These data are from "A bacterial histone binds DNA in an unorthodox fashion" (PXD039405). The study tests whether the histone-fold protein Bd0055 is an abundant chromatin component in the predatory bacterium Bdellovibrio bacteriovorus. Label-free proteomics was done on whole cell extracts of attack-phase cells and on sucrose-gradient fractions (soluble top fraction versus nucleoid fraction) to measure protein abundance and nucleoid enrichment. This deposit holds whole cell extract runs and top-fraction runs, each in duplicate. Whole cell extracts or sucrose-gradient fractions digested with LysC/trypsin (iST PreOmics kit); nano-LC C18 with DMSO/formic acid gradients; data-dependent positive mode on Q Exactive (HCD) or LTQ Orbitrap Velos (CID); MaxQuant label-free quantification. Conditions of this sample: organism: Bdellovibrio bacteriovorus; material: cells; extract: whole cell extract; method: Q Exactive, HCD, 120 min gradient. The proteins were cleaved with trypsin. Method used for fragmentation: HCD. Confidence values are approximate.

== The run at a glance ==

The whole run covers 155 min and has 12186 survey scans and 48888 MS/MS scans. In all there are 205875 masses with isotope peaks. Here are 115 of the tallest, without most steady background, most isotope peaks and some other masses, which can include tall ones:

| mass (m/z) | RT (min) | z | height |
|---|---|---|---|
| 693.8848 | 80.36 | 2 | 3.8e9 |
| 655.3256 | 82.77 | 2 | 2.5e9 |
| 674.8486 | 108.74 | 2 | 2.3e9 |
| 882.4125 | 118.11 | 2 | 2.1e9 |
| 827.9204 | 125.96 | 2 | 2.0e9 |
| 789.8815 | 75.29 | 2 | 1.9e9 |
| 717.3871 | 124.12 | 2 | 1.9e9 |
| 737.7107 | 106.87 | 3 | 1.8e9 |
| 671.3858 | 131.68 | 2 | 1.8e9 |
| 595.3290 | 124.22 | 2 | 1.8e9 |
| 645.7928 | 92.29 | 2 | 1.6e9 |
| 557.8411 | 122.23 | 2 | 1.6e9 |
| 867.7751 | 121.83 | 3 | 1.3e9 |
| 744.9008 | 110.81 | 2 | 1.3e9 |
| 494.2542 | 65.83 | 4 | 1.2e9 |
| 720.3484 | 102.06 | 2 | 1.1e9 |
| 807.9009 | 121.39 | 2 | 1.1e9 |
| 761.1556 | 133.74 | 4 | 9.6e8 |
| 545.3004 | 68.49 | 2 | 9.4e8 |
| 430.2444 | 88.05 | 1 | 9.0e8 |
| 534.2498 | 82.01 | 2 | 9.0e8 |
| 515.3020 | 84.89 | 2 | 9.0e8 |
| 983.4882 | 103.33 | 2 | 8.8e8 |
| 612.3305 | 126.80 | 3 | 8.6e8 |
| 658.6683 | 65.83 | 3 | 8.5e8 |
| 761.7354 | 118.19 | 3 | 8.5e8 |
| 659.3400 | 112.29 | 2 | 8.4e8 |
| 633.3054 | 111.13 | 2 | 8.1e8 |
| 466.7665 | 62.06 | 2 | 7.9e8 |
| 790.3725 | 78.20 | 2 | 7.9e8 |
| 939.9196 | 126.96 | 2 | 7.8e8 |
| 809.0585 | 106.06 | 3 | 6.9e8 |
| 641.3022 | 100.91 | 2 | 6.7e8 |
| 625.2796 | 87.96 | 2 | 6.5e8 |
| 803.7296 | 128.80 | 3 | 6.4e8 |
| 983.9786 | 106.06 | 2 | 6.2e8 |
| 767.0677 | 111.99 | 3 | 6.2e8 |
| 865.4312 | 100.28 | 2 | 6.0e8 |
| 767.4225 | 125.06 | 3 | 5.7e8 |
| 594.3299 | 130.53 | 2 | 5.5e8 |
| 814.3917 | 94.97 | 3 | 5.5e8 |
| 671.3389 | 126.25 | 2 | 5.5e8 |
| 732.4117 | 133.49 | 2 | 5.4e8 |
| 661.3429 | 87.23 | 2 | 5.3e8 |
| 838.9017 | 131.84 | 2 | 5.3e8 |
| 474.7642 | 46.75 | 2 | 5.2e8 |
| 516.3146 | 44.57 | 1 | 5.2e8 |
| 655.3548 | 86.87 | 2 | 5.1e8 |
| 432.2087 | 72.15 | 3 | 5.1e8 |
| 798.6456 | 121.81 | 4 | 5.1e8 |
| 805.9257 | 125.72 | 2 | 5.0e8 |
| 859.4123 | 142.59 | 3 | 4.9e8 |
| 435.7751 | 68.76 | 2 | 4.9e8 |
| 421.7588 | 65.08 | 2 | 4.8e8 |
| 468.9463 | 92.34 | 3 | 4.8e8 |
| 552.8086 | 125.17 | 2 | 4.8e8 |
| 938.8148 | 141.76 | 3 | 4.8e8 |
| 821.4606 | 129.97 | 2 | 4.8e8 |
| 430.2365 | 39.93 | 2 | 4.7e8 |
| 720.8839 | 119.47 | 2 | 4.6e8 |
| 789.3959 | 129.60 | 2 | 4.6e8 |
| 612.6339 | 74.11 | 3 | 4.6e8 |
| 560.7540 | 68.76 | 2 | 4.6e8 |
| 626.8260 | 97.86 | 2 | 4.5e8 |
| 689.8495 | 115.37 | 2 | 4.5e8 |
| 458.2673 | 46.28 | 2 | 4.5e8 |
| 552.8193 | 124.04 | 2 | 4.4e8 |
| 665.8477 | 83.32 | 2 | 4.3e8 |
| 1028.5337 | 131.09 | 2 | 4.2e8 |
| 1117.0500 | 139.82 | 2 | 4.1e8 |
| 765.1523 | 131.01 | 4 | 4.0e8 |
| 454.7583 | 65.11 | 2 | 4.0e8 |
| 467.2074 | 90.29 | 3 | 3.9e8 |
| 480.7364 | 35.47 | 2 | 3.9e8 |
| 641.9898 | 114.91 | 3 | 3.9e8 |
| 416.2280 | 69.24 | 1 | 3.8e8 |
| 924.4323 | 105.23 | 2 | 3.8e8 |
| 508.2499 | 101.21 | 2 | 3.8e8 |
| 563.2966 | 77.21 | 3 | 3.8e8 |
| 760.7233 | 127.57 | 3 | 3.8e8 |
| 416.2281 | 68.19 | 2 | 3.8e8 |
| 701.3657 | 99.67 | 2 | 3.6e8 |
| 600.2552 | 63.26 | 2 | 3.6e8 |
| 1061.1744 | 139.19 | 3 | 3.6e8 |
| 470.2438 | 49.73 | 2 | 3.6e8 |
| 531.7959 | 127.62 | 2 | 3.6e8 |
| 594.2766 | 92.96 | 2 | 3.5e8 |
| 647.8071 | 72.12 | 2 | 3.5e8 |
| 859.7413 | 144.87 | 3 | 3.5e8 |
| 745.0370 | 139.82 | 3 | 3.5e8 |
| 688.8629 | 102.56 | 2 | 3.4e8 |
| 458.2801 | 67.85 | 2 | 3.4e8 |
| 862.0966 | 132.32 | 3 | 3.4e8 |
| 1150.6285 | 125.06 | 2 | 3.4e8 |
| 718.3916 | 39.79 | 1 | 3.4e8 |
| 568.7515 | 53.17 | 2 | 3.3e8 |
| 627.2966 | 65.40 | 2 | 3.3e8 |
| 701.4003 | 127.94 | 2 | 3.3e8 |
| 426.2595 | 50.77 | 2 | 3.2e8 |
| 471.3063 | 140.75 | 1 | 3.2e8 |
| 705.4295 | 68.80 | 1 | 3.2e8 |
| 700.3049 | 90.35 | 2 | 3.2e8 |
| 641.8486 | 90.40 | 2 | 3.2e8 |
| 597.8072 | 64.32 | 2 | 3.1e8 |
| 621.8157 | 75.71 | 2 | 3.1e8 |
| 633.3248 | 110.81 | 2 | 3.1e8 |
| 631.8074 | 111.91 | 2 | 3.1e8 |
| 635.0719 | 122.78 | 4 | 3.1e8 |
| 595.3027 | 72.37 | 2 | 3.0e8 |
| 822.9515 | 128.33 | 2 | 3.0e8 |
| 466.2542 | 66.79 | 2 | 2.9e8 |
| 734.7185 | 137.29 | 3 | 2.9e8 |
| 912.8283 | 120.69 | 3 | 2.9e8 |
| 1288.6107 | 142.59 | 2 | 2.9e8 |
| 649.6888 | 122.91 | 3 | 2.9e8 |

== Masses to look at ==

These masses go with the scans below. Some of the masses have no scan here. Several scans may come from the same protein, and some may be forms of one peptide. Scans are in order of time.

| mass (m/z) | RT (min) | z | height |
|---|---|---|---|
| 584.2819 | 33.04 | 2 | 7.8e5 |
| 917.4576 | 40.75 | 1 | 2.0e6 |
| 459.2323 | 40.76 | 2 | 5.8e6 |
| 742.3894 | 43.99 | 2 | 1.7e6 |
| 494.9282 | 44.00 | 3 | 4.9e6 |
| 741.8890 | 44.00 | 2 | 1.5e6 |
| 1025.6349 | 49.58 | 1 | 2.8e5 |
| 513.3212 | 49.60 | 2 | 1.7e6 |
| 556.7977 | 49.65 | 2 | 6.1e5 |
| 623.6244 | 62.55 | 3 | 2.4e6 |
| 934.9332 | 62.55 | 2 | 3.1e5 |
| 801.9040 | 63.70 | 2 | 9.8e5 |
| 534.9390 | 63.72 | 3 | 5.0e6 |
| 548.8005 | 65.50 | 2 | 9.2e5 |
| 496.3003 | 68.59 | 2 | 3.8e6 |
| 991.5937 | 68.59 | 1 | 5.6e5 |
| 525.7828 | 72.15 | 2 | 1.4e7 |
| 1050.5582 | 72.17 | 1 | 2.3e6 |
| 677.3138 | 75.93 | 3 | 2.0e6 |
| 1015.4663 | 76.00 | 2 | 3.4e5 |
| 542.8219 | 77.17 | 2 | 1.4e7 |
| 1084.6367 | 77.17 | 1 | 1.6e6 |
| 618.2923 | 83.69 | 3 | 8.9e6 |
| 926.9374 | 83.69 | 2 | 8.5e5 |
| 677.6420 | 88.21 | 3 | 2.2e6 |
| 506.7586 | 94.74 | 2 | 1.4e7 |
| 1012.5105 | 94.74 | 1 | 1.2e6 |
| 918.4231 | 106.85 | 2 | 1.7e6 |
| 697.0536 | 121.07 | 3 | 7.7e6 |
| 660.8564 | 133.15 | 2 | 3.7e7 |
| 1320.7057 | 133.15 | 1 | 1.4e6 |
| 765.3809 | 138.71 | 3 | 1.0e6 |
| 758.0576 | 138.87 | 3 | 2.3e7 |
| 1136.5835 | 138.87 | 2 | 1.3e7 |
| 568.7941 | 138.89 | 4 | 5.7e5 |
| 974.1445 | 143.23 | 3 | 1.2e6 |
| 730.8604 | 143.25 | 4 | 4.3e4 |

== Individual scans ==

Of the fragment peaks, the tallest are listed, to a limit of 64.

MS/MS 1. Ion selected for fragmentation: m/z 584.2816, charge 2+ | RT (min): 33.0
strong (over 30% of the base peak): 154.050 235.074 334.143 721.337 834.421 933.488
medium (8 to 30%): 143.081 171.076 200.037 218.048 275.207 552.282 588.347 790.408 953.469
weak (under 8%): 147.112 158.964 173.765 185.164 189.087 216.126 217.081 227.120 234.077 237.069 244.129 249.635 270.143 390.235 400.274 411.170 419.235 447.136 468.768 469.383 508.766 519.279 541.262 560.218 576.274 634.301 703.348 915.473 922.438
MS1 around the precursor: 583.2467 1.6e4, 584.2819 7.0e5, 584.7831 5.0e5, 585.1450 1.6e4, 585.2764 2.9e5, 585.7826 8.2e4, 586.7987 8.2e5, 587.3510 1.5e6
Fragment assignments:
y1 +K 147.112
y2 +K 275.207
y3 +D 390.235
y4 +E 519.279
y5 +D 634.301
y6 +S 721.337
y7 +I 834.421
y8 +V 933.488
b2 +SM[+15.9949] 235.074
b3 +V 334.143
y8-H2O 915.473
b2-CH4SO 171.076
b3-CH4SO 270.143
parent-CH4SO^2 552.282
int(DK) 244.129
int(SDED) 447.136
Candidate: SM[+15.9949]VISDEDKK (confidence 99%)
Protein: ATP-dependent zinc metalloprotease FtsH 1 (ftsH1, Q6MLS7)

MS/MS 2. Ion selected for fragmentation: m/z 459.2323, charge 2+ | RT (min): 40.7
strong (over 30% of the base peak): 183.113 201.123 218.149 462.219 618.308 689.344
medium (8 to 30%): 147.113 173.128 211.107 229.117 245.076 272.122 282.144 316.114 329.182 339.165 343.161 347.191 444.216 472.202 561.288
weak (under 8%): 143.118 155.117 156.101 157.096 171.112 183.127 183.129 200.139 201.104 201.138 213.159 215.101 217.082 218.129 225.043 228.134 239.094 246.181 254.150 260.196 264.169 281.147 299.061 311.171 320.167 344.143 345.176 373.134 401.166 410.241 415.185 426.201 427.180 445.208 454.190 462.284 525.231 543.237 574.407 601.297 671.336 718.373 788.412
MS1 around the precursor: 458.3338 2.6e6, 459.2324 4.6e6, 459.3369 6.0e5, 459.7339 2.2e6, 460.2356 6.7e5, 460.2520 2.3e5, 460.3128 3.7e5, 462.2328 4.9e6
Fragment assignments:
y1 +K 147.113
y2 +A 218.149
y3 +E 347.191
y4 +D 462.219
y5 +V 561.288
y5^2 281.147
y6 +G 618.308
y7 +A 689.344
y7^2 345.176
y8 +V 788.412
b2 +EV 229.117
y2-H2O 200.139
y3-H2O 329.182
y7-H2O 671.336
b2-H2O 211.107
b3-H2O 282.144
b4-H2O 339.165
a2 201.123
int(VA-CO) 143.118
int(GV) 157.096
int(VA) 171.112
int(VD) 215.101
int(DE-CO) 217.082
int(VAG) 228.134
int(DE) 245.076
int(GVD) 272.122
int(DEA) 316.114
int(AGVD) 343.161
int(VDE) 344.143
int(GVDE) 401.166
Candidate: EVAGVDEAK (confidence 99%)
Protein: ATP-dependent zinc metalloprotease FtsH 1 (ftsH1, Q6MLS7)

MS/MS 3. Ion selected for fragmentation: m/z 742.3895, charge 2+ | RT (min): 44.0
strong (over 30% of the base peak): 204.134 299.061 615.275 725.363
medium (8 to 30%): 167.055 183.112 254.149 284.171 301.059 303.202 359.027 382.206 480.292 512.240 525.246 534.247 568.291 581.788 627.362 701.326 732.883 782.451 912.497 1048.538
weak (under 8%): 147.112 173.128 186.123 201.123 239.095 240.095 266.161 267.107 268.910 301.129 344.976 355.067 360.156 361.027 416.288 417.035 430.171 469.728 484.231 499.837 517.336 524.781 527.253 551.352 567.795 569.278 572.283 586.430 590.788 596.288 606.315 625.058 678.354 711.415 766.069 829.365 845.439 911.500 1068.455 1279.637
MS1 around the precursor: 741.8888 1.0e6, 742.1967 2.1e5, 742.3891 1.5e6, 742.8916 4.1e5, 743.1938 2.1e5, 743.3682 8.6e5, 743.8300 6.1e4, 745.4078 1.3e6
Fragment assignments:
y1 +K 147.112
y2 +G 204.134
y3 +V 303.202
y4 +L 416.288
y5 +T 517.336
y7 +GH 711.415
y8 +A 782.451
y9 +E 911.500
y10 +H 1048.538
y10^2 524.781
y11^2 +Y 606.315
b2 +VT 201.123
b5 +AYH 572.283
b6 +E 701.326
b10^2 534.247
b11^2 +L 590.788
b12 +V 1279.637
y2-H2O 186.123
b2-H2O 183.112
b3-H2O 254.149
b10-H2O^2 525.246
b11-H2O^2 581.788
a2 173.128
parent-H2O^2 732.883
int(YHE) 430.171
y9 iso1 912.497
Candidate: VTAYHEAGHTLVGK via the M+1 peak (confidence 99%)
Protein: ATP-dependent zinc metalloprotease FtsH 1 (ftsH1, Q6MLS7)

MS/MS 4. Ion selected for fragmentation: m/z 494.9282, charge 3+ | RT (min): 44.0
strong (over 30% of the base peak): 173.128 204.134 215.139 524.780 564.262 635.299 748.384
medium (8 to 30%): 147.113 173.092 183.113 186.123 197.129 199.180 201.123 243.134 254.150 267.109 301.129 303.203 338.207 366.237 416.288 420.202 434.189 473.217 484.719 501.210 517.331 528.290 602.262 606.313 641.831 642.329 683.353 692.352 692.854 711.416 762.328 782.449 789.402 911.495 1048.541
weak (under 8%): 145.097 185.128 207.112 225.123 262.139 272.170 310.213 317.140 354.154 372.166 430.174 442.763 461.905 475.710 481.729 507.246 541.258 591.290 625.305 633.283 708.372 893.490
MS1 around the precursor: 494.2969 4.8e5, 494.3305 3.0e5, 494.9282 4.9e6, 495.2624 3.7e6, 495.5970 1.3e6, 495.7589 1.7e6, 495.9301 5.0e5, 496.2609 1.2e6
Fragment assignments:
y1 +K 147.113
y2 +G 204.134
y3 +V 303.203
y4 +L 416.288
y5 +T 517.331
y7 +GH 711.416
y8 +A 782.449
y9 +E 911.495
y10 +H 1048.541
y10^2 524.780
y11^2 +Y 606.313
y12^2 +A 641.831
y13^2 +T 692.352
y13^3 461.905
b2 +VT 201.123
y2-H2O 186.123
y9-H2O 893.490
y13-H2O^2 683.353
b2-H2O 183.113
b3-H2O 254.150
a2 173.128
int(AYH) 372.166
int(YHE) 430.174
int(TAYH) 473.217
int(AYHE) 501.210
y13^2 iso1 692.854
Candidate: VTAYHEAGHTLVGK (confidence 99%)
Protein: ATP-dependent zinc metalloprotease FtsH 1 (ftsH1, Q6MLS7)

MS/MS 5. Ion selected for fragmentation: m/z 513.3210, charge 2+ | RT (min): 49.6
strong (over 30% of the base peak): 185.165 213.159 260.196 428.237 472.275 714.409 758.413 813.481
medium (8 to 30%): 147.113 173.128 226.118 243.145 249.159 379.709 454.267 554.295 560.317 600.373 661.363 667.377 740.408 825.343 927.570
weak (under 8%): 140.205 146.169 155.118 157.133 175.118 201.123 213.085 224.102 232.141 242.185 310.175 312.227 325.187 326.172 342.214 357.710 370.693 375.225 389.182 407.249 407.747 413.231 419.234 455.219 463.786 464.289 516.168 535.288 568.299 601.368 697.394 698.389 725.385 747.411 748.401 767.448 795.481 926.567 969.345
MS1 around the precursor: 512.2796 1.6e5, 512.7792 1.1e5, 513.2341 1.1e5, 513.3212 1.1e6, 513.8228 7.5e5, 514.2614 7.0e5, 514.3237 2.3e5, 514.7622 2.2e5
Fragment assignments:
y1 +K 147.113
y2 +L 260.196
y3 +D 375.225
y4 +P 472.275
y5 +K 600.373
y6 +N 714.409
y6^2 357.710
y7 +V 813.481
y7^2 407.249
y8 +I 926.567
y8^2 463.786
b2 +VI 213.159
b3 +V 312.227
y2-H2O 242.185
y4-H2O 454.267
y6-NH3 697.394
y7-H2O 795.481
a2 185.165
int(PD) 213.085
int(NK) 243.145
int(PDL) 326.172
int(VNK) 342.214
Candidate: VIVNKPDLK (confidence 99%)
Protein: ATP-dependent zinc metalloprotease FtsH 1 (ftsH1, Q6MLS7)

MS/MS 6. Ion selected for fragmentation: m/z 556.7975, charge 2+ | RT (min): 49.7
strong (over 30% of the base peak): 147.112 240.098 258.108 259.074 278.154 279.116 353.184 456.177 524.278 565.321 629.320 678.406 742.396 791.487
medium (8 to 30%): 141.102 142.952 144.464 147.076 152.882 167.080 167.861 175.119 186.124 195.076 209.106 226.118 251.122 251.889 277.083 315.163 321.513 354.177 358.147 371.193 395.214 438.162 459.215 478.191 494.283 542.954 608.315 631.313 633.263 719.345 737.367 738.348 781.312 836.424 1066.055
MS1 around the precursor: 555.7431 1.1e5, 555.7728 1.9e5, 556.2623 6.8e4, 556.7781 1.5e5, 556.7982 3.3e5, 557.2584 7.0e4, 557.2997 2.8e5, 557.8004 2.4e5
Fragment assignments:
y1 +R 175.119
y3 +HM[+15.9949] 459.215
y5 +AV 629.320
y5^2 315.163
y6 +L 742.396
b2 +EQ 258.108
b3 +I 371.193
y3-CH4SO 395.214
y4-CH4SO 494.283
y5-CH4SO 565.321
y6-CH4SO 678.406
y7-CH4SO 791.487
b2-H2O 240.098
b3-H2O 353.184
Candidate: EQILAVHM[+15.9949]R (confidence 99%)
Protein: ATP-dependent zinc metalloprotease FtsH 1 (ftsH1, Q6MLS7)

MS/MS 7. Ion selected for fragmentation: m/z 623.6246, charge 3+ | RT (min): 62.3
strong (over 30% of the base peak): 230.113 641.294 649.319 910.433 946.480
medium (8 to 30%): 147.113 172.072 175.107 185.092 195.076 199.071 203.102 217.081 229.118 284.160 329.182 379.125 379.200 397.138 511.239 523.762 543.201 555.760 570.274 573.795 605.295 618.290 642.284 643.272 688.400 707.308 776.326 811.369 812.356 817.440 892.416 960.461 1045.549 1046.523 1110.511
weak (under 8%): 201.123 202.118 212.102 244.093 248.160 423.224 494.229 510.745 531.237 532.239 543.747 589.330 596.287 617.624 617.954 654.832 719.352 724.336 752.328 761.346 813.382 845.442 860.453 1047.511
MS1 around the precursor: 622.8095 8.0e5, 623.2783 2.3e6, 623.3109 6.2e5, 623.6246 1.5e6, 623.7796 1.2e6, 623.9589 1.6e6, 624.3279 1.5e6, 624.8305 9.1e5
Fragment assignments:
y1 +K 147.113
y3 +FE 423.224
y5 +PE 649.319
y9 1110.511
y9^2 555.760
y10^2 +V 605.295
y11^2 +V 654.832
y12^2 +E 719.352
y14^2 +TS 813.382
b2 +QD 244.093
y7-CH4SO 860.453
y9-CH4SO^2 523.762
y10-H2O^2 596.287
b5-H2O 543.201
parent-H2O^3 617.624
parent-NH3^3 617.954
parent-NH3^3 iso1 618.290
Candidate: QDTSEVVGEM[+15.9949]KPEFEK (confidence 99%)
Protein: ATP-dependent zinc metalloprotease FtsH 1 (ftsH1, Q6MLS7)

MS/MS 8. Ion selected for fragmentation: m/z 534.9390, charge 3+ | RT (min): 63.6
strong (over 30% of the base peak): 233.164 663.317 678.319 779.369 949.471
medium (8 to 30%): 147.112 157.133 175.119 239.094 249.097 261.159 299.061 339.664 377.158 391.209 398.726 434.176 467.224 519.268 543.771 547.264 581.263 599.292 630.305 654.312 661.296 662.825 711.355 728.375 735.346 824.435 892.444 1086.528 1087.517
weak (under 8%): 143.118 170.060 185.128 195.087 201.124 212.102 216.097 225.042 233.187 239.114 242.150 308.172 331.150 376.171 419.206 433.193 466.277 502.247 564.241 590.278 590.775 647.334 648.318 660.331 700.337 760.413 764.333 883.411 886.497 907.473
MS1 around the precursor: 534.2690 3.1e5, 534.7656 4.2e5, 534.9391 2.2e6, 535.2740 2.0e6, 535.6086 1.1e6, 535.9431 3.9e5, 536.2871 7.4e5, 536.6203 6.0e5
Fragment assignments:
y1 +R 175.119
y3 +YE 467.224
y4 +N 581.263
y5 +P 678.319
y5^2 339.664
y6 +T 779.369
y7 +I 892.444
y8 +G 949.471
y9 +H 1086.528
y9^2 543.771
y12^2 +LQQ 728.375
b2 +FL 261.159
b6 711.355
b7 +I 824.435
y4-NH3 564.241
y5-NH3 661.296
y5-NH3^2 331.150
y10-NH3^2 599.292
y11-H2O^2 662.825
y11-NH3^2 663.317
b8-H2O 907.473
a2 233.164
int(HG) 195.087
int(PN) 212.102
int(LQ) 242.150
int(HGI) 308.172
Candidate: FLQQHGITPNYER (confidence 99%)
Protein: ATP-dependent zinc metalloprotease FtsH 1 (ftsH1, Q6MLS7)

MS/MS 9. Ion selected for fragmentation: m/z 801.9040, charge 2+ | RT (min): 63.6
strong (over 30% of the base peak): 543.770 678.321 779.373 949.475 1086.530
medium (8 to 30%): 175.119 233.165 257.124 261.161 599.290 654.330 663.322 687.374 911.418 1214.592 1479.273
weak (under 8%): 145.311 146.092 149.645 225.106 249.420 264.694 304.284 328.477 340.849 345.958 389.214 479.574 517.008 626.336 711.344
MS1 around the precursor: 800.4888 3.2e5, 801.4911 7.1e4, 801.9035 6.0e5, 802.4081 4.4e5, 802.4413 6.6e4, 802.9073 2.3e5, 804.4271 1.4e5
Same neutral mass as scan 8, at another charge and at about the same time. Shared peaks include scan 8's b2, y1, y5, y6, y8, y9 and y9^2.
Fragment assignments:
y1 +R 175.119
y5 678.321
y6 +T 779.373
y8 +GI 949.475
y9 +H 1086.530
y9^2 543.770
y10 +Q 1214.592
b2 +FL 261.161
b3 +Q 389.214
b5 +QH 654.330
y10-NH3^2 599.290
y11-NH3^2 663.322
a2 233.165
int(QQ) 257.124
Candidate: FLQQHGITPNYER (confidence 99%)
Protein: ATP-dependent zinc metalloprotease FtsH 1 (ftsH1, Q6MLS7)

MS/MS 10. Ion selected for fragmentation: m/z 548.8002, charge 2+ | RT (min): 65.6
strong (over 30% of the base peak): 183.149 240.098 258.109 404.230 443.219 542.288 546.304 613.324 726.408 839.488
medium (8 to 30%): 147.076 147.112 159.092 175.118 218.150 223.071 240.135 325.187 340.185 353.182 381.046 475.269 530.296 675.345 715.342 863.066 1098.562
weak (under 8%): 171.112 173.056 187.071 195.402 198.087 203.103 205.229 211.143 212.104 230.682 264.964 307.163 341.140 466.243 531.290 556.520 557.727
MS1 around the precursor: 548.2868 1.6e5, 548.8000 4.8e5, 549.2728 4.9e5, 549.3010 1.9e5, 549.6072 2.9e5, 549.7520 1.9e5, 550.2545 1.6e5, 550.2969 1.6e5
Relative to scan 6, this peptide measures about 15.99 Da lighter. Shared peaks include that scan's b2 and y1. Shifted by that mass, divided by the ion's charge: scan 6's y3 to 443.219, y5 to 613.324, y5^2 to 307.163, y6 to 726.408.
Fragment assignments:
y1 +R 175.118
y3 +HM 443.219
y4 +V 542.288
y5 +A 613.324
y5^2 307.163
y6 +L 726.408
y7 +I 839.488
b2 +EQ 258.109
b2-H2O 240.098
b3-H2O 353.182
int(AV) 171.112
Candidate: EQILAVHMR (confidence 99%)
Protein: ATP-dependent zinc metalloprotease FtsH 1 (ftsH1, Q6MLS7)
Another precursor seems to contribute: EKPLETGDTEAAWAK [z=3] - y1 147.112, y2 218.150, y3 404.230, y4 475.269, y5 546.304, y6 675.345

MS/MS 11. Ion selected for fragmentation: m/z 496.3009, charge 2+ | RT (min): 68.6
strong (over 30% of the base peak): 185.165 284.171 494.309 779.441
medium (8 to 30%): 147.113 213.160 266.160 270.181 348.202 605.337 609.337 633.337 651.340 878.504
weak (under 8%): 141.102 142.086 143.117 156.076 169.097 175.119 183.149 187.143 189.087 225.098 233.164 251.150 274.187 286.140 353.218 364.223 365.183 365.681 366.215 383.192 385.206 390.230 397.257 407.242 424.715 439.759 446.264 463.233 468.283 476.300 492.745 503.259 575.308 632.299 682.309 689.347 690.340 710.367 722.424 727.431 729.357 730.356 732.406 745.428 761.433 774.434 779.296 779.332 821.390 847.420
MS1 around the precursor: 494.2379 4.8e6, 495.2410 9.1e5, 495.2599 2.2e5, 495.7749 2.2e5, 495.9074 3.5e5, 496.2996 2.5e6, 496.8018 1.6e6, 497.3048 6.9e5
Fragment assignments:
y1 +K 147.113
y2 +H 284.171
y3 +I 397.257
y4 +P 494.309
y5 +D 609.337
y6 +L 722.424
y7 +G 779.441
y8 +V 878.504
y8^2 439.759
b2 +LV 213.160
b3 +G 270.181
y2-H2O 266.160
y4-H2O 476.300
y7-H2O 761.433
a2 185.165
int(IH) 251.150
int(GLD) 286.140
int(PIH) 348.202
int(GLDP) 383.192
int(VGLD) 385.206
int(DPIH) 463.233
Candidate: LVGLDPIHK (confidence 99%)
Protein: ATP-dependent zinc metalloprotease FtsH 1 (ftsH1, Q6MLS7)

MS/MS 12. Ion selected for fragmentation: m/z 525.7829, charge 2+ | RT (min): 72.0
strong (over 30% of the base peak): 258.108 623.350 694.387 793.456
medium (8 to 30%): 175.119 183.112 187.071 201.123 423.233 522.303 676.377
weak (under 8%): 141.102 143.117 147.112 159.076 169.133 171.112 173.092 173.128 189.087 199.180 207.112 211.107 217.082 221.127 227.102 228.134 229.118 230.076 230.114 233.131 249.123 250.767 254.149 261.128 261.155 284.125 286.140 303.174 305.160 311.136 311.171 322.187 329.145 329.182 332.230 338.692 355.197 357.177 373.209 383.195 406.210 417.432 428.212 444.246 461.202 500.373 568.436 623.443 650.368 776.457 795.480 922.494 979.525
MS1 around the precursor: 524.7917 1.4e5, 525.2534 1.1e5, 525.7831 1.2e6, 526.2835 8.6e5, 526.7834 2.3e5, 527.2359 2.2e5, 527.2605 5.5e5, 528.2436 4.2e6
Fragment assignments:
y1 +R 175.119
y2 +F 322.187
y3 +T 423.233
y4 +V 522.303
y5 +T 623.350
y6 +A 694.387
y7 +V 793.456
y8 +E 922.494
y9 +G 979.525
b3 +AGE 258.108
b4 +V 357.177
b5 +A 428.212
y2-NH3 305.160
y3-NH3 406.210
y5-H2O^2 303.174
y6-H2O 676.377
y6-H2O^2 338.692
a3 230.114
a4 329.182
int(VA-CO) 143.117
int(GE-CO) 159.076
int(VA) 171.112
int(AT) 173.092
int(TV-CO) 173.128
int(TV-H2O) 183.112
int(GE) 187.071
int(TV) 201.123
int(EV-H2O) 211.107
int(TF-CO) 221.127
int(EV) 229.118
int(TF) 249.123
int(GEV) 286.140
int(ATVT) 373.209
Candidate: AGEVATVTFR (confidence 99%)
Protein: ATP-dependent zinc metalloprotease FtsH 1 (ftsH1, Q6MLS7)

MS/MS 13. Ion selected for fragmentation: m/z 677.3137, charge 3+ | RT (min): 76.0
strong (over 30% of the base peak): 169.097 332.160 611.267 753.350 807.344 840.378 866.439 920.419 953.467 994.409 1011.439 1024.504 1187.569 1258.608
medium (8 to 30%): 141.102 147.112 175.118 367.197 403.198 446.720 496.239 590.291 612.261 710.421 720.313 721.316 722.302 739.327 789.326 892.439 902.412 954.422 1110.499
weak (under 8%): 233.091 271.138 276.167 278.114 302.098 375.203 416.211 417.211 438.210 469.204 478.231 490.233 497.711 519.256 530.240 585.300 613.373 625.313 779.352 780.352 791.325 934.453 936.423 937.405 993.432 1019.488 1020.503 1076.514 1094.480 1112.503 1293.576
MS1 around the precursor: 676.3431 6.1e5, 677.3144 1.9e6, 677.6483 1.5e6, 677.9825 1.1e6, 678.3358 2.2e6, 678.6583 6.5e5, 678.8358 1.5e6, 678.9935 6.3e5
Fragment assignments:
y1 +K 147.112
y3 +GY 367.197
y4 +E 496.239
y5 +D 611.267
y6 +Q 739.327
y7 +T 840.378
y8 +N 954.422
y9 +G 1011.439
y10 +V 1110.499
b2 +YN 278.114
b6 720.313
b7 +S 807.344
b8 +I 920.419
b9 +V 1019.488
b10 +G 1076.514
y4-H2O 478.231
y6-H2O 721.316
y6-NH3 722.302
y8-NH3 937.405
y8-NH3^2 469.204
y9-H2O 993.432
y9-NH3 994.409
y9-NH3^2 497.711
y12-NH3 1293.576
b7-H2O 789.326
b8-H2O 902.412
b10-NH3^2 530.240
a7 779.352
int(VGN) 271.138
int(DEG) 302.098
Candidate: YNGTHFSIVGNTQDEGYK (confidence 99%)
Protein: ATP-dependent zinc metalloprotease FtsH 1 (ftsH1, Q6MLS7)

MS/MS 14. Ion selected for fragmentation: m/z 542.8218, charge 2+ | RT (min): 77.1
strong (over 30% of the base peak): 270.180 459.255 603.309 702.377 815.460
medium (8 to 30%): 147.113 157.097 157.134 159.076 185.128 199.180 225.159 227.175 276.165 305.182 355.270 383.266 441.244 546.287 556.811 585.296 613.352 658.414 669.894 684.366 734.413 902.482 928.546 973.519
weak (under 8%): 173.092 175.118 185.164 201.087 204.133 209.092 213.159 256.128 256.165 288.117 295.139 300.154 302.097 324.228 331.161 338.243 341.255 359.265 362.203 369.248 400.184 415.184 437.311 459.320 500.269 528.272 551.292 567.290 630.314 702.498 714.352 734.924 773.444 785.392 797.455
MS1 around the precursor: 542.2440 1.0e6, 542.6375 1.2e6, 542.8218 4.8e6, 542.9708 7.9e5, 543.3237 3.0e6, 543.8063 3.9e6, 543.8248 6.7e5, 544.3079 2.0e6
Fragment assignments:
y1 +K 147.113
y2 +G 204.133
y3 +T 305.182
y4 +G 362.203
y5 +P 459.255
y6 +S 546.287
y7 +G 603.309
y8 +V 702.377
y9 +L 815.460
y10 +L 928.546
b2 +GV 157.097
b3 +L 270.180
b4 +L 383.266
y5-H2O 441.244
y6-H2O 528.272
y7-H2O 585.296
y8-H2O 684.366
y9-H2O 797.455
a4 355.270
int(GT) 159.076
int(VL-CO) 185.164
int(LL-CO) 199.180
int(VL) 213.159
int(LL) 227.175
int(PGT) 256.128
Candidate: GVLLVGSPGTGK (confidence 99%)
Protein: ATP-dependent zinc metalloprotease FtsH 1 (ftsH1, Q6MLS7)
Another precursor seems to contribute: IAEDGEILVK [z=2] - b2 185.128, y3 359.265, y6 658.414, y7 773.444, y8 902.482, y9 973.519

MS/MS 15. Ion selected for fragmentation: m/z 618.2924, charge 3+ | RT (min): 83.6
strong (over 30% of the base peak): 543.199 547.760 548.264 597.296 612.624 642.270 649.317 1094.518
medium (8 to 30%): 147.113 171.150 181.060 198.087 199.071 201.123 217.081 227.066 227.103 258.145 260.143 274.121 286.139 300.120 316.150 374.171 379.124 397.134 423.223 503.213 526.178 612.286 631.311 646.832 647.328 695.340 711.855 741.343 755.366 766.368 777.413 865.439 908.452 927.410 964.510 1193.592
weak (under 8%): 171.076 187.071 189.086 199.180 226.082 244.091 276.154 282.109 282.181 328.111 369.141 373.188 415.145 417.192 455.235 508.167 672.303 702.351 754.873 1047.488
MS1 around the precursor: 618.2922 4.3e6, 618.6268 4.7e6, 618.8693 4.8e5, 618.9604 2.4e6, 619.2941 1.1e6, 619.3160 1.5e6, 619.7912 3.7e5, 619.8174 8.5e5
Relative to scan 7, this peptide measures about 16.00 Da lighter. Recurring here: that scan's b2, y1, y3 and y5. Moved by the same mass, divided by the ion's charge: scan 7's y9 to 1094.518, y9^2 to 547.760, y10^2 to 597.296, y11^2 to 646.832.
Fragment assignments:
y1 +K 147.113
y2 +E 276.154
y3 +F 423.223
y5 +PE 649.317
y6 +K 777.413
y7 +M 908.452
y9 +GE 1094.518
y9^2 547.760
y10 +V 1193.592
y10^2 597.296
y11^2 +V 646.832
y13^2 +SE 754.873
b2 +QD 244.091
y2-H2O 258.145
y5-H2O 631.311
y12-H2O^2 702.351
b2-H2O 226.082
b2-NH3 227.066
b3-NH3 328.111
b4-NH3 415.145
b5-H2O 543.199
b6-H2O 642.270
b7-H2O 741.343
b9-H2O 927.410
parent-H2O^3 612.286
int(TS-H2O) 171.076
int(GE) 187.071
int(TS) 189.086
int(DT-H2O) 199.071
int(DT) 217.081
int(PE) 227.103
int(MK) 260.143
int(VGE) 286.139
int(SEV) 316.150
int(PEF) 374.171
int(PEFE) 503.213
y9^2 iso1 548.264
parent-H2O^3 iso1 612.624
y11^2 iso1 647.328
Candidate: QDTSEVVGEMKPEFEK (confidence 99%)
Protein: ATP-dependent zinc metalloprotease FtsH 1 (ftsH1, Q6MLS7)

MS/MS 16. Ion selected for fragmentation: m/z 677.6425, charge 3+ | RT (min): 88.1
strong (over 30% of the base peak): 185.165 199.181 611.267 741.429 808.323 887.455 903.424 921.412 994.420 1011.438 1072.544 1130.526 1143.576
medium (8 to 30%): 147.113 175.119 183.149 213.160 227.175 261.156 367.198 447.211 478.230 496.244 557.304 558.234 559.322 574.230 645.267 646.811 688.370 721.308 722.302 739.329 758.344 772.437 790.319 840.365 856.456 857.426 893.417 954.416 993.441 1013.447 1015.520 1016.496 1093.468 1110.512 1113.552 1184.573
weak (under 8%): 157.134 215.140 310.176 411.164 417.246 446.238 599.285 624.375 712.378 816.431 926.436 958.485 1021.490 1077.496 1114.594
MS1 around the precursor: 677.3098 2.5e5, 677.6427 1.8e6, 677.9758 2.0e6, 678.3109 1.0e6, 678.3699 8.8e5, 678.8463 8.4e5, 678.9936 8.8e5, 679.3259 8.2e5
Against scan 13, this peptide measures about 0.99 Da heavier. Shared peaks include that scan's y3, y4, y5, y6, y7, y8, y9 and y10. Shifted by that mass: that scan's b6 to 721.308, b7 to 808.323, b8 to 921.412, b10 to 1077.496.
Fragment assignments:
y1 +K 147.113
y2 +Y 310.176
y3 +G 367.198
y4 +E 496.244
y5 +D 611.267
y6 +Q 739.329
y7 +T 840.365
y8 +N 954.416
y9 +G 1011.438
y10 +V 1110.512
b5 574.230
b6 +F 721.308
b7 +S 808.323
b8 +I 921.412
b10 +VG 1077.496
b12^2 +NT 646.811
y4-H2O 478.230
y6-NH3 722.302
y9-H2O 993.441
y9-NH3 994.420
y10-NH3 1093.468
b7-H2O 790.319
a8 893.417
int(N[+0.9840]GTH) 411.164
Candidate: YN[+0.9840]GTHFSIVGNTQDEGYK (confidence 95%)
Protein: ATP-dependent zinc metalloprotease FtsH 1 (ftsH1, Q6MLS7)

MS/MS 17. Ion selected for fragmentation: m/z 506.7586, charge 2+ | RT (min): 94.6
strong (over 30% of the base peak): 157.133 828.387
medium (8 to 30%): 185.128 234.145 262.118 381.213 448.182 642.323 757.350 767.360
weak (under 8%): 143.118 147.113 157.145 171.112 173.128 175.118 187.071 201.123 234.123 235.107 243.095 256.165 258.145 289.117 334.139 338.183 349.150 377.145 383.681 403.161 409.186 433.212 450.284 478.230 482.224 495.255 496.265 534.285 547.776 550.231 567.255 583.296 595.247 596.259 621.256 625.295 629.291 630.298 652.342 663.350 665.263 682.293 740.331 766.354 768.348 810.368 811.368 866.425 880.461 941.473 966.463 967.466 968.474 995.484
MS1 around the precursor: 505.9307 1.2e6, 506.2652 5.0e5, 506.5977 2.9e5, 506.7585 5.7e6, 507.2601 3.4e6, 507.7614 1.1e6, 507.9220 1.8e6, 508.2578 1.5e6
Fragment assignments:
y1 +K 147.113
y2 +S 234.145
y3 +F 381.213
y4 +N 495.255
y5 +F 642.323
y6 +D 757.350
y7 +A 828.387
y8 +I 941.473
b2 +AI 185.128
b3 +A 256.165
y4-NH3 478.230
y5-NH3 625.295
y6-NH3 740.331
y7-NH3 811.368
a2 157.133
int(AD) 187.071
int(FN-CO) 234.123
int(FS) 235.107
int(FN) 262.118
int(ADF) 334.139
int(NFS) 349.150
int(DFN) 377.145
int(FNF) 409.186
int(ADFN) 448.182
Candidate: AIADFNFSK (confidence 99%)
Protein: ATP-dependent zinc metalloprotease FtsH 1 (ftsH1, Q6MLS7)

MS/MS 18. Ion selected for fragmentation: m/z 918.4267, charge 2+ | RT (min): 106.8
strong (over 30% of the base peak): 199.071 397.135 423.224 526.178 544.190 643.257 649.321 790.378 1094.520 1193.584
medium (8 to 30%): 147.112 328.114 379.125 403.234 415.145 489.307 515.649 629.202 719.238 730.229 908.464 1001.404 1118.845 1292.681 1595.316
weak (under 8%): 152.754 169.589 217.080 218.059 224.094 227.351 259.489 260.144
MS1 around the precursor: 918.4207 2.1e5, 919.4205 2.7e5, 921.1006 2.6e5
Against scan 15, this peptide measures about 17.02 Da lighter. The peaks in common include scan 15's y1, y3, y5, y7, y9 and y10.
Fragment assignments:
y1 +K 147.112
y3 +FE 423.224
y5 +PE 649.321
y7 +MK 908.464
y9 +GE 1094.520
y10 +V 1193.584
b3 +[-17.0265]-QDT 328.114
b4 +S 415.145
b5 +E 544.190
b6 +V 643.257
b4-H2O 397.135
b5-H2O 526.178
a2 199.071
int(MK) 260.144
Candidate: [-17.0265]-QDTSEVVGEMKPEFEK (confidence 99%)
Protein: ATP-dependent zinc metalloprotease FtsH 1 (ftsH1, Q6MLS7)

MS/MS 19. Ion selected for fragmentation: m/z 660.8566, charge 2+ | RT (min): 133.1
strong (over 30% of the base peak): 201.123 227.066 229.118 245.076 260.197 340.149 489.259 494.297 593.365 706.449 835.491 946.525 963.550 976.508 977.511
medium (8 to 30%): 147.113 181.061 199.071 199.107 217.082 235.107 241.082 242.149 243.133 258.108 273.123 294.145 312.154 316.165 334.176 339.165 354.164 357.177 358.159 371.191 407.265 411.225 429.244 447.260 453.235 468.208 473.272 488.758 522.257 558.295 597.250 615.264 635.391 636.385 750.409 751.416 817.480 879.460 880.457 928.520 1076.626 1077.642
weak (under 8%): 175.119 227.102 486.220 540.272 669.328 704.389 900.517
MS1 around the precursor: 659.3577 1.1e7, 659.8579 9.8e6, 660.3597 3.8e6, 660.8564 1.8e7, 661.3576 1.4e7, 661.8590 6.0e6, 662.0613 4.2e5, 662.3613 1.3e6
Fragment assignments:
y1 +K 147.113
y2 +L 260.197
y3 +F 407.265
y4 +S 494.297
y5 +V 593.365
y6 +I 706.449
y7 +E 835.491
y8 +Q 963.550
y9 +L 1076.626
b2 +ED 245.076
b3 +L 358.159
b4 +Q 486.220
b5 +E 615.264
y7-H2O 817.480
y8-NH3 946.525
y8-H2O^2 473.272
b2-H2O 227.066
b3-H2O 340.149
b4-H2O 468.208
b5-H2O 597.250
a2 217.082
int(DL-CO) 201.123
int(DL) 229.118
int(SF) 235.107
int(LQ) 242.149
int(EI) 243.133
int(QE) 258.108
int(VSF-H2O) 316.165
int(VSF) 334.176
int(DLQ) 357.177
int(LQE) 371.191
int(IVSF) 447.260
Candidate: EDLQEIVSFLK (confidence 99%)
Protein: ATP-dependent zinc metalloprotease FtsH 1 (ftsH1, Q6MLS7)

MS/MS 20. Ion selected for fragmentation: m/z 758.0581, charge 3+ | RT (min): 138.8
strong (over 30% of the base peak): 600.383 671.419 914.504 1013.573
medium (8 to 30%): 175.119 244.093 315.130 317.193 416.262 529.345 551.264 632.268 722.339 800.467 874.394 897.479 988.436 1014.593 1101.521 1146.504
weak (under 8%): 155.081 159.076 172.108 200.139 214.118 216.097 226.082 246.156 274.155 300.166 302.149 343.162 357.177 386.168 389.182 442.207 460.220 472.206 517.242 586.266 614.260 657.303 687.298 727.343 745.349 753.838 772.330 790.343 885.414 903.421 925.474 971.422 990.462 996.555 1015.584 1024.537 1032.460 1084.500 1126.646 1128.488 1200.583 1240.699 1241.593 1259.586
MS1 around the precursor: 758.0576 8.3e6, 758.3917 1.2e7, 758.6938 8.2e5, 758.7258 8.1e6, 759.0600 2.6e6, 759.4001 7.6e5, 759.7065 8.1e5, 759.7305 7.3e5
Fragment assignments:
y1 +R 175.119
y2 +A 246.156
y3 +A 317.193
y4 +V 416.262
y5 +L 529.345
y6 +A 600.383
y7 +A 671.419
y8 +E 800.467
y9 +N 914.504
y10 +V 1013.573
y12 +NL 1240.699
b2 +GT 159.076
b5 +PGF 460.220
b9 790.343
b10 +L 903.421
b11 +E 1032.460
b12 +N 1146.504
b13 +L 1259.586
y3-NH3 300.166
y9-NH3 897.479
y10-NH3 996.555
b5-H2O 442.207
b7-H2O 586.266
b8-H2O 657.303
b9-H2O 772.330
b10-H2O 885.414
b12-H2O 1128.488
int(PG) 155.081
int(VN) 214.118
int(SGA) 216.097
int(EN-H2O) 226.082
int(EN) 244.093
int(PGF) 302.149
int(NEA) 315.130
int(VNE) 343.162
int(LEN) 357.177
int(NEAA) 386.168
int(PGFS) 389.182
int(DLEN) 472.206
int(PGFSGA) 517.242
Candidate: GTPGFSGADLENLVNEAALVAAR (confidence 99%)
Protein: ATP-dependent zinc metalloprotease FtsH 1 (ftsH1, Q6MLS7)

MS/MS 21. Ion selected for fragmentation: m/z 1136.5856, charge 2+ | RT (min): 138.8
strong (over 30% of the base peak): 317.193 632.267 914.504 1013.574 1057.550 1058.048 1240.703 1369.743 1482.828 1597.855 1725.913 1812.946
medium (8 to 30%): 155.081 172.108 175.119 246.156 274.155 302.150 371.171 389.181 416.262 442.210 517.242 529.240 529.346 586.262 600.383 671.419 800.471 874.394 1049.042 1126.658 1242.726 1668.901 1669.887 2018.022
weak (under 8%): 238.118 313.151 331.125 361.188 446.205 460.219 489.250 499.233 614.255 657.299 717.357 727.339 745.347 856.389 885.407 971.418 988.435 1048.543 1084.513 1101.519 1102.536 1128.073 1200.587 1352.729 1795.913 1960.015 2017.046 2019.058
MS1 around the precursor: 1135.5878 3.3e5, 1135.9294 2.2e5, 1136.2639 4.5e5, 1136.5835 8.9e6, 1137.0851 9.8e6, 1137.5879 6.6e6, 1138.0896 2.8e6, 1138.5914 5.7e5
The same neutral mass as scan 20, at another charge and at about the same time. The peaks in common include that scan's y3, y4, y5, y6, y7, y9, y10 and y12.
Fragment assignments:
y1 +R 175.119
y2 +A 246.156
y3 +A 317.193
y4 +V 416.262
y5 +L 529.346
y6 +A 600.383
y7 +A 671.419
y9 +NE 914.504
y10 +V 1013.574
y11 +L 1126.658
y12 +N 1240.703
y13 +E 1369.743
y14 +L 1482.828
y15 +D 1597.855
y16 +A 1668.901
y17 +G 1725.913
y18 +S 1812.946
y19 +F 1960.015
y20 +G 2017.046
y21^2 +P 1057.550
b4 313.151
b5 +F 460.219
y13-NH3 1352.729
y18-NH3 1795.913
y21-H2O^2 1048.543
y21-NH3^2 1049.042
b3-H2O 238.118
b5-H2O 442.210
b6-H2O 529.240
b7-H2O 586.262
b8-H2O 657.299
b10-H2O 885.407
parent-NH3^2 1128.073
int(PG) 155.081
int(PGF) 302.150
int(SGAD) 331.125
int(PGFS) 389.181
int(PGFSG) 446.205
int(PGFSGA) 517.242
y21^2 iso1 1058.048
Candidate: GTPGFSGADLENLVNEAALVAAR (confidence 99%)
Protein: ATP-dependent zinc metalloprotease FtsH 1 (ftsH1, Q6MLS7)

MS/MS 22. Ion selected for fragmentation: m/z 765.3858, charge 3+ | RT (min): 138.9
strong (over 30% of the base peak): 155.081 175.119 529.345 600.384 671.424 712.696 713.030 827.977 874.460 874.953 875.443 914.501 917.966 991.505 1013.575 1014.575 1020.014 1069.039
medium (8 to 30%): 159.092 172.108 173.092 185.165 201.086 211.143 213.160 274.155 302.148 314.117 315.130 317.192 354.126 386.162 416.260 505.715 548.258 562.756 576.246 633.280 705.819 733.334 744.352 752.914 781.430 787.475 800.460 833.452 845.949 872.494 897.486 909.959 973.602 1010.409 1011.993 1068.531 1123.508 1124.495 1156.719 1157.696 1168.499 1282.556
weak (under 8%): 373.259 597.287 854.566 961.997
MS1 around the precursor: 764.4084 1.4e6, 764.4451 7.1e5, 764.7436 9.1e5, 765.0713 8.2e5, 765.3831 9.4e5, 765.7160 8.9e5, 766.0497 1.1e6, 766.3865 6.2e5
Against scan 21, this peptide measures about 21.98 Da heavier. The peaks in common include that scan's y1, y3, y4, y5, y6, y7, y9 and y10. Shifted by that mass, divided by the ion's charge: scan 21's y21^2 to 1068.531.
Fragment assignments:
y1 +R 175.119
y3 +AA 317.192
y4 +V 416.260
y5 +L 529.345
y6 +A 600.384
y7 +A 671.424
y8 +E 800.460
y9 +N 914.501
y10 +V 1013.575
y14^2 752.914
y16^2 +AD 845.949
y17^2 +G 874.460
y18^2 +S 917.966
y19^2 +F 991.505
y20^2 +G 1020.014
y21^2 +P 1068.531
y21^3 712.696
b12 1168.499
y9-NH3 897.486
int(PG) 155.081
int(EA-CO) 173.092
int(LV-CO) 185.165
int(EA) 201.086
int(LV) 213.160
int(PGF) 302.148
int(NEA) 315.130
y21^3 iso1 713.030
y10 iso1 1014.575
y21^2 iso1 1069.039
Candidate: GTPGFSGADLENLVNEAALVAAR + a sodium ion in place of a proton (+21.982 Da) (site open) (confidence 90%)
Protein: ATP-dependent zinc metalloprotease FtsH 1 (ftsH1, Q6MLS7)

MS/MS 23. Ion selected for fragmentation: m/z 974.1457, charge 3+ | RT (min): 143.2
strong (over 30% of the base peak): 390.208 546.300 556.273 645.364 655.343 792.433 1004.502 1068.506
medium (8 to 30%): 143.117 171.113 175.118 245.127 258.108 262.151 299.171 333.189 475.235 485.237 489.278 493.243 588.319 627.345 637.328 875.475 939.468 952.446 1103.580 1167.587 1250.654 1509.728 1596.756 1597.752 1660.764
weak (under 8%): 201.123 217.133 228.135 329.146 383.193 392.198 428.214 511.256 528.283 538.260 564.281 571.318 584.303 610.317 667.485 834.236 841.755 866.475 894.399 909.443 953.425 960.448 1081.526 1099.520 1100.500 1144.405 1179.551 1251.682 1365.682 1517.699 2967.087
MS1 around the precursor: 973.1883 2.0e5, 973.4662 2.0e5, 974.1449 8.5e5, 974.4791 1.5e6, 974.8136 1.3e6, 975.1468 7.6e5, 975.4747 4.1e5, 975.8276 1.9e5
Fragment assignments:
y1 +R 175.118
y2 +S 262.151
y3 +A 333.189
y4 +G 390.208
y5 +V 489.278
y6 +G 546.300
y7 +V 645.364
y8 +F 792.433
y9 +M[+15.9949] 939.468
y10 +E 1068.506
y11 +V 1167.587
y11^2 584.303
y16 1660.764
b2 +AV 171.113
b4 +AG 299.171
b5 +E 428.214
b7 +AG 556.273
b8 +V 655.343
y2-NH3 245.127
y6-H2O 528.283
y9-CH4SO 875.475
y11-CH4SO 1103.580
y12-CH4SO 1250.654
y13-CH4SO 1365.682
y15-CH4SO 1509.728
y16-CH4SO 1596.756
b7-H2O 538.260
b8-H2O 637.328
a2 143.117
a8 627.345
int(IS) 201.123
int(VAG) 228.135
int(AGE) 258.108
int(AGEA) 329.146
int(PFF) 392.198
int(PFFT) 493.243
y16-CH4SO iso1 1597.752
Candidate: AVAGEAGVPFFTISGSDFVEM[+15.9949]FVGVGASR (confidence 98%)
Protein: ATP-dependent zinc metalloprotease FtsH 1 (ftsH1, Q6MLS7)

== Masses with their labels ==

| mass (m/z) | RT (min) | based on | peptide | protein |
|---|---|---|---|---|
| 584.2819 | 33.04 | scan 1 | SM[+15.9949]VISDEDKK | ftsH1 |
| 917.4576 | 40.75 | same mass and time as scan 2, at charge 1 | EVAGVDEAK | ftsH1 |
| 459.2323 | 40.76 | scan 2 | EVAGVDEAK | ftsH1 |
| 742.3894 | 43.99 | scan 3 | VTAYHEAGHTLVGK via the M+1 peak | ftsH1 |
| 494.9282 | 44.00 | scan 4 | VTAYHEAGHTLVGK | ftsH1 |
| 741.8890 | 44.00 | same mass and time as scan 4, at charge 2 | VTAYHEAGHTLVGK | ftsH1 |
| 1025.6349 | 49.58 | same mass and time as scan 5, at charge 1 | VIVNKPDLK | ftsH1 |
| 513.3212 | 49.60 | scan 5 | VIVNKPDLK | ftsH1 |
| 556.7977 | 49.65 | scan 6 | EQILAVHM[+15.9949]R | ftsH1 |
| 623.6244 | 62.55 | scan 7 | QDTSEVVGEM[+15.9949]KPEFEK | ftsH1 |
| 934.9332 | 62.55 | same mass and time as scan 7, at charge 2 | QDTSEVVGEM[+15.9949]KPEFEK | ftsH1 |
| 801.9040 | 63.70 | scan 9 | FLQQHGITPNYER | ftsH1 |
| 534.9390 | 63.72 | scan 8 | FLQQHGITPNYER | ftsH1 |
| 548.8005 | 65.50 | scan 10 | EQILAVHMR | ftsH1 |
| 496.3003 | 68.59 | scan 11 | LVGLDPIHK | ftsH1 |
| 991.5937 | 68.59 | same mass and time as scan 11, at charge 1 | LVGLDPIHK | ftsH1 |
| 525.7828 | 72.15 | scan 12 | AGEVATVTFR | ftsH1 |
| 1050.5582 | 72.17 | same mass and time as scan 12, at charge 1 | AGEVATVTFR | ftsH1 |
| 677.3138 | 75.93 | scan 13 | YNGTHFSIVGNTQDEGYK | ftsH1 |
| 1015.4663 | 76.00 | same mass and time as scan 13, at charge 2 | YNGTHFSIVGNTQDEGYK | ftsH1 |
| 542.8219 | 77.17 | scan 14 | GVLLVGSPGTGK | ftsH1 |
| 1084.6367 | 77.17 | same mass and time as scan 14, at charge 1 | GVLLVGSPGTGK | ftsH1 |
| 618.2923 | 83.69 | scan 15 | QDTSEVVGEMKPEFEK | ftsH1 |
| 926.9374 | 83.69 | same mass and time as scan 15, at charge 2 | QDTSEVVGEMKPEFEK | ftsH1 |
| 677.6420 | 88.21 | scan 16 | YN[+0.9840]GTHFSIVGNTQDEGYK | ftsH1 |
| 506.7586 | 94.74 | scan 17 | AIADFNFSK | ftsH1 |
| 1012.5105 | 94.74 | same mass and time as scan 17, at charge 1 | AIADFNFSK | ftsH1 |
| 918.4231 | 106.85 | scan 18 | [-17.0265]-QDTSEVVGEMKPEFEK | ftsH1 |
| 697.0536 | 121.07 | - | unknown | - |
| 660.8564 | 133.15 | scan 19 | EDLQEIVSFLK | ftsH1 |
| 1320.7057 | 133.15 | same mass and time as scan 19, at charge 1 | EDLQEIVSFLK | ftsH1 |
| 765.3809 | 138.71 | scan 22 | GTPGFSGADLENLVNEAALVAAR and a sodium ion in place of a proton (+21.982 Da), position not fixed by the fragments | ftsH1 |
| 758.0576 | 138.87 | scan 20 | GTPGFSGADLENLVNEAALVAAR | ftsH1 |
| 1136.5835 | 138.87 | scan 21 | GTPGFSGADLENLVNEAALVAAR | ftsH1 |
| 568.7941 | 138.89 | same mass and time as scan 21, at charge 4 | GTPGFSGADLENLVNEAALVAAR | ftsH1 |
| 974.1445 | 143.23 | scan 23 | AVAGEAGVPFFTISGSDFVEM[+15.9949]FVGVGASR | ftsH1 |
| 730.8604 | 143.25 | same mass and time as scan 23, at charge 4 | AVAGEAGVPFFTISGSDFVEM[+15.9949]FVGVGASR | ftsH1 |

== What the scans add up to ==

- Scans 1, 2, 3, 4, 5, 6, 7, 8, 9, 10, 11, 12, 13, 14, 15, 16, 17, 18, 19, 20, 21, 22 and 23: 15 peptides of ATP-dependent zinc metalloprotease FtsH 1 (ftsH1, Q6MLS7). These scans cover residues 32-40, 47-72, 74-104, 164-183, 198-209, 215-243, 328-336, 339-347, 363-385, 411-434 and 436-444 of its 645 residues.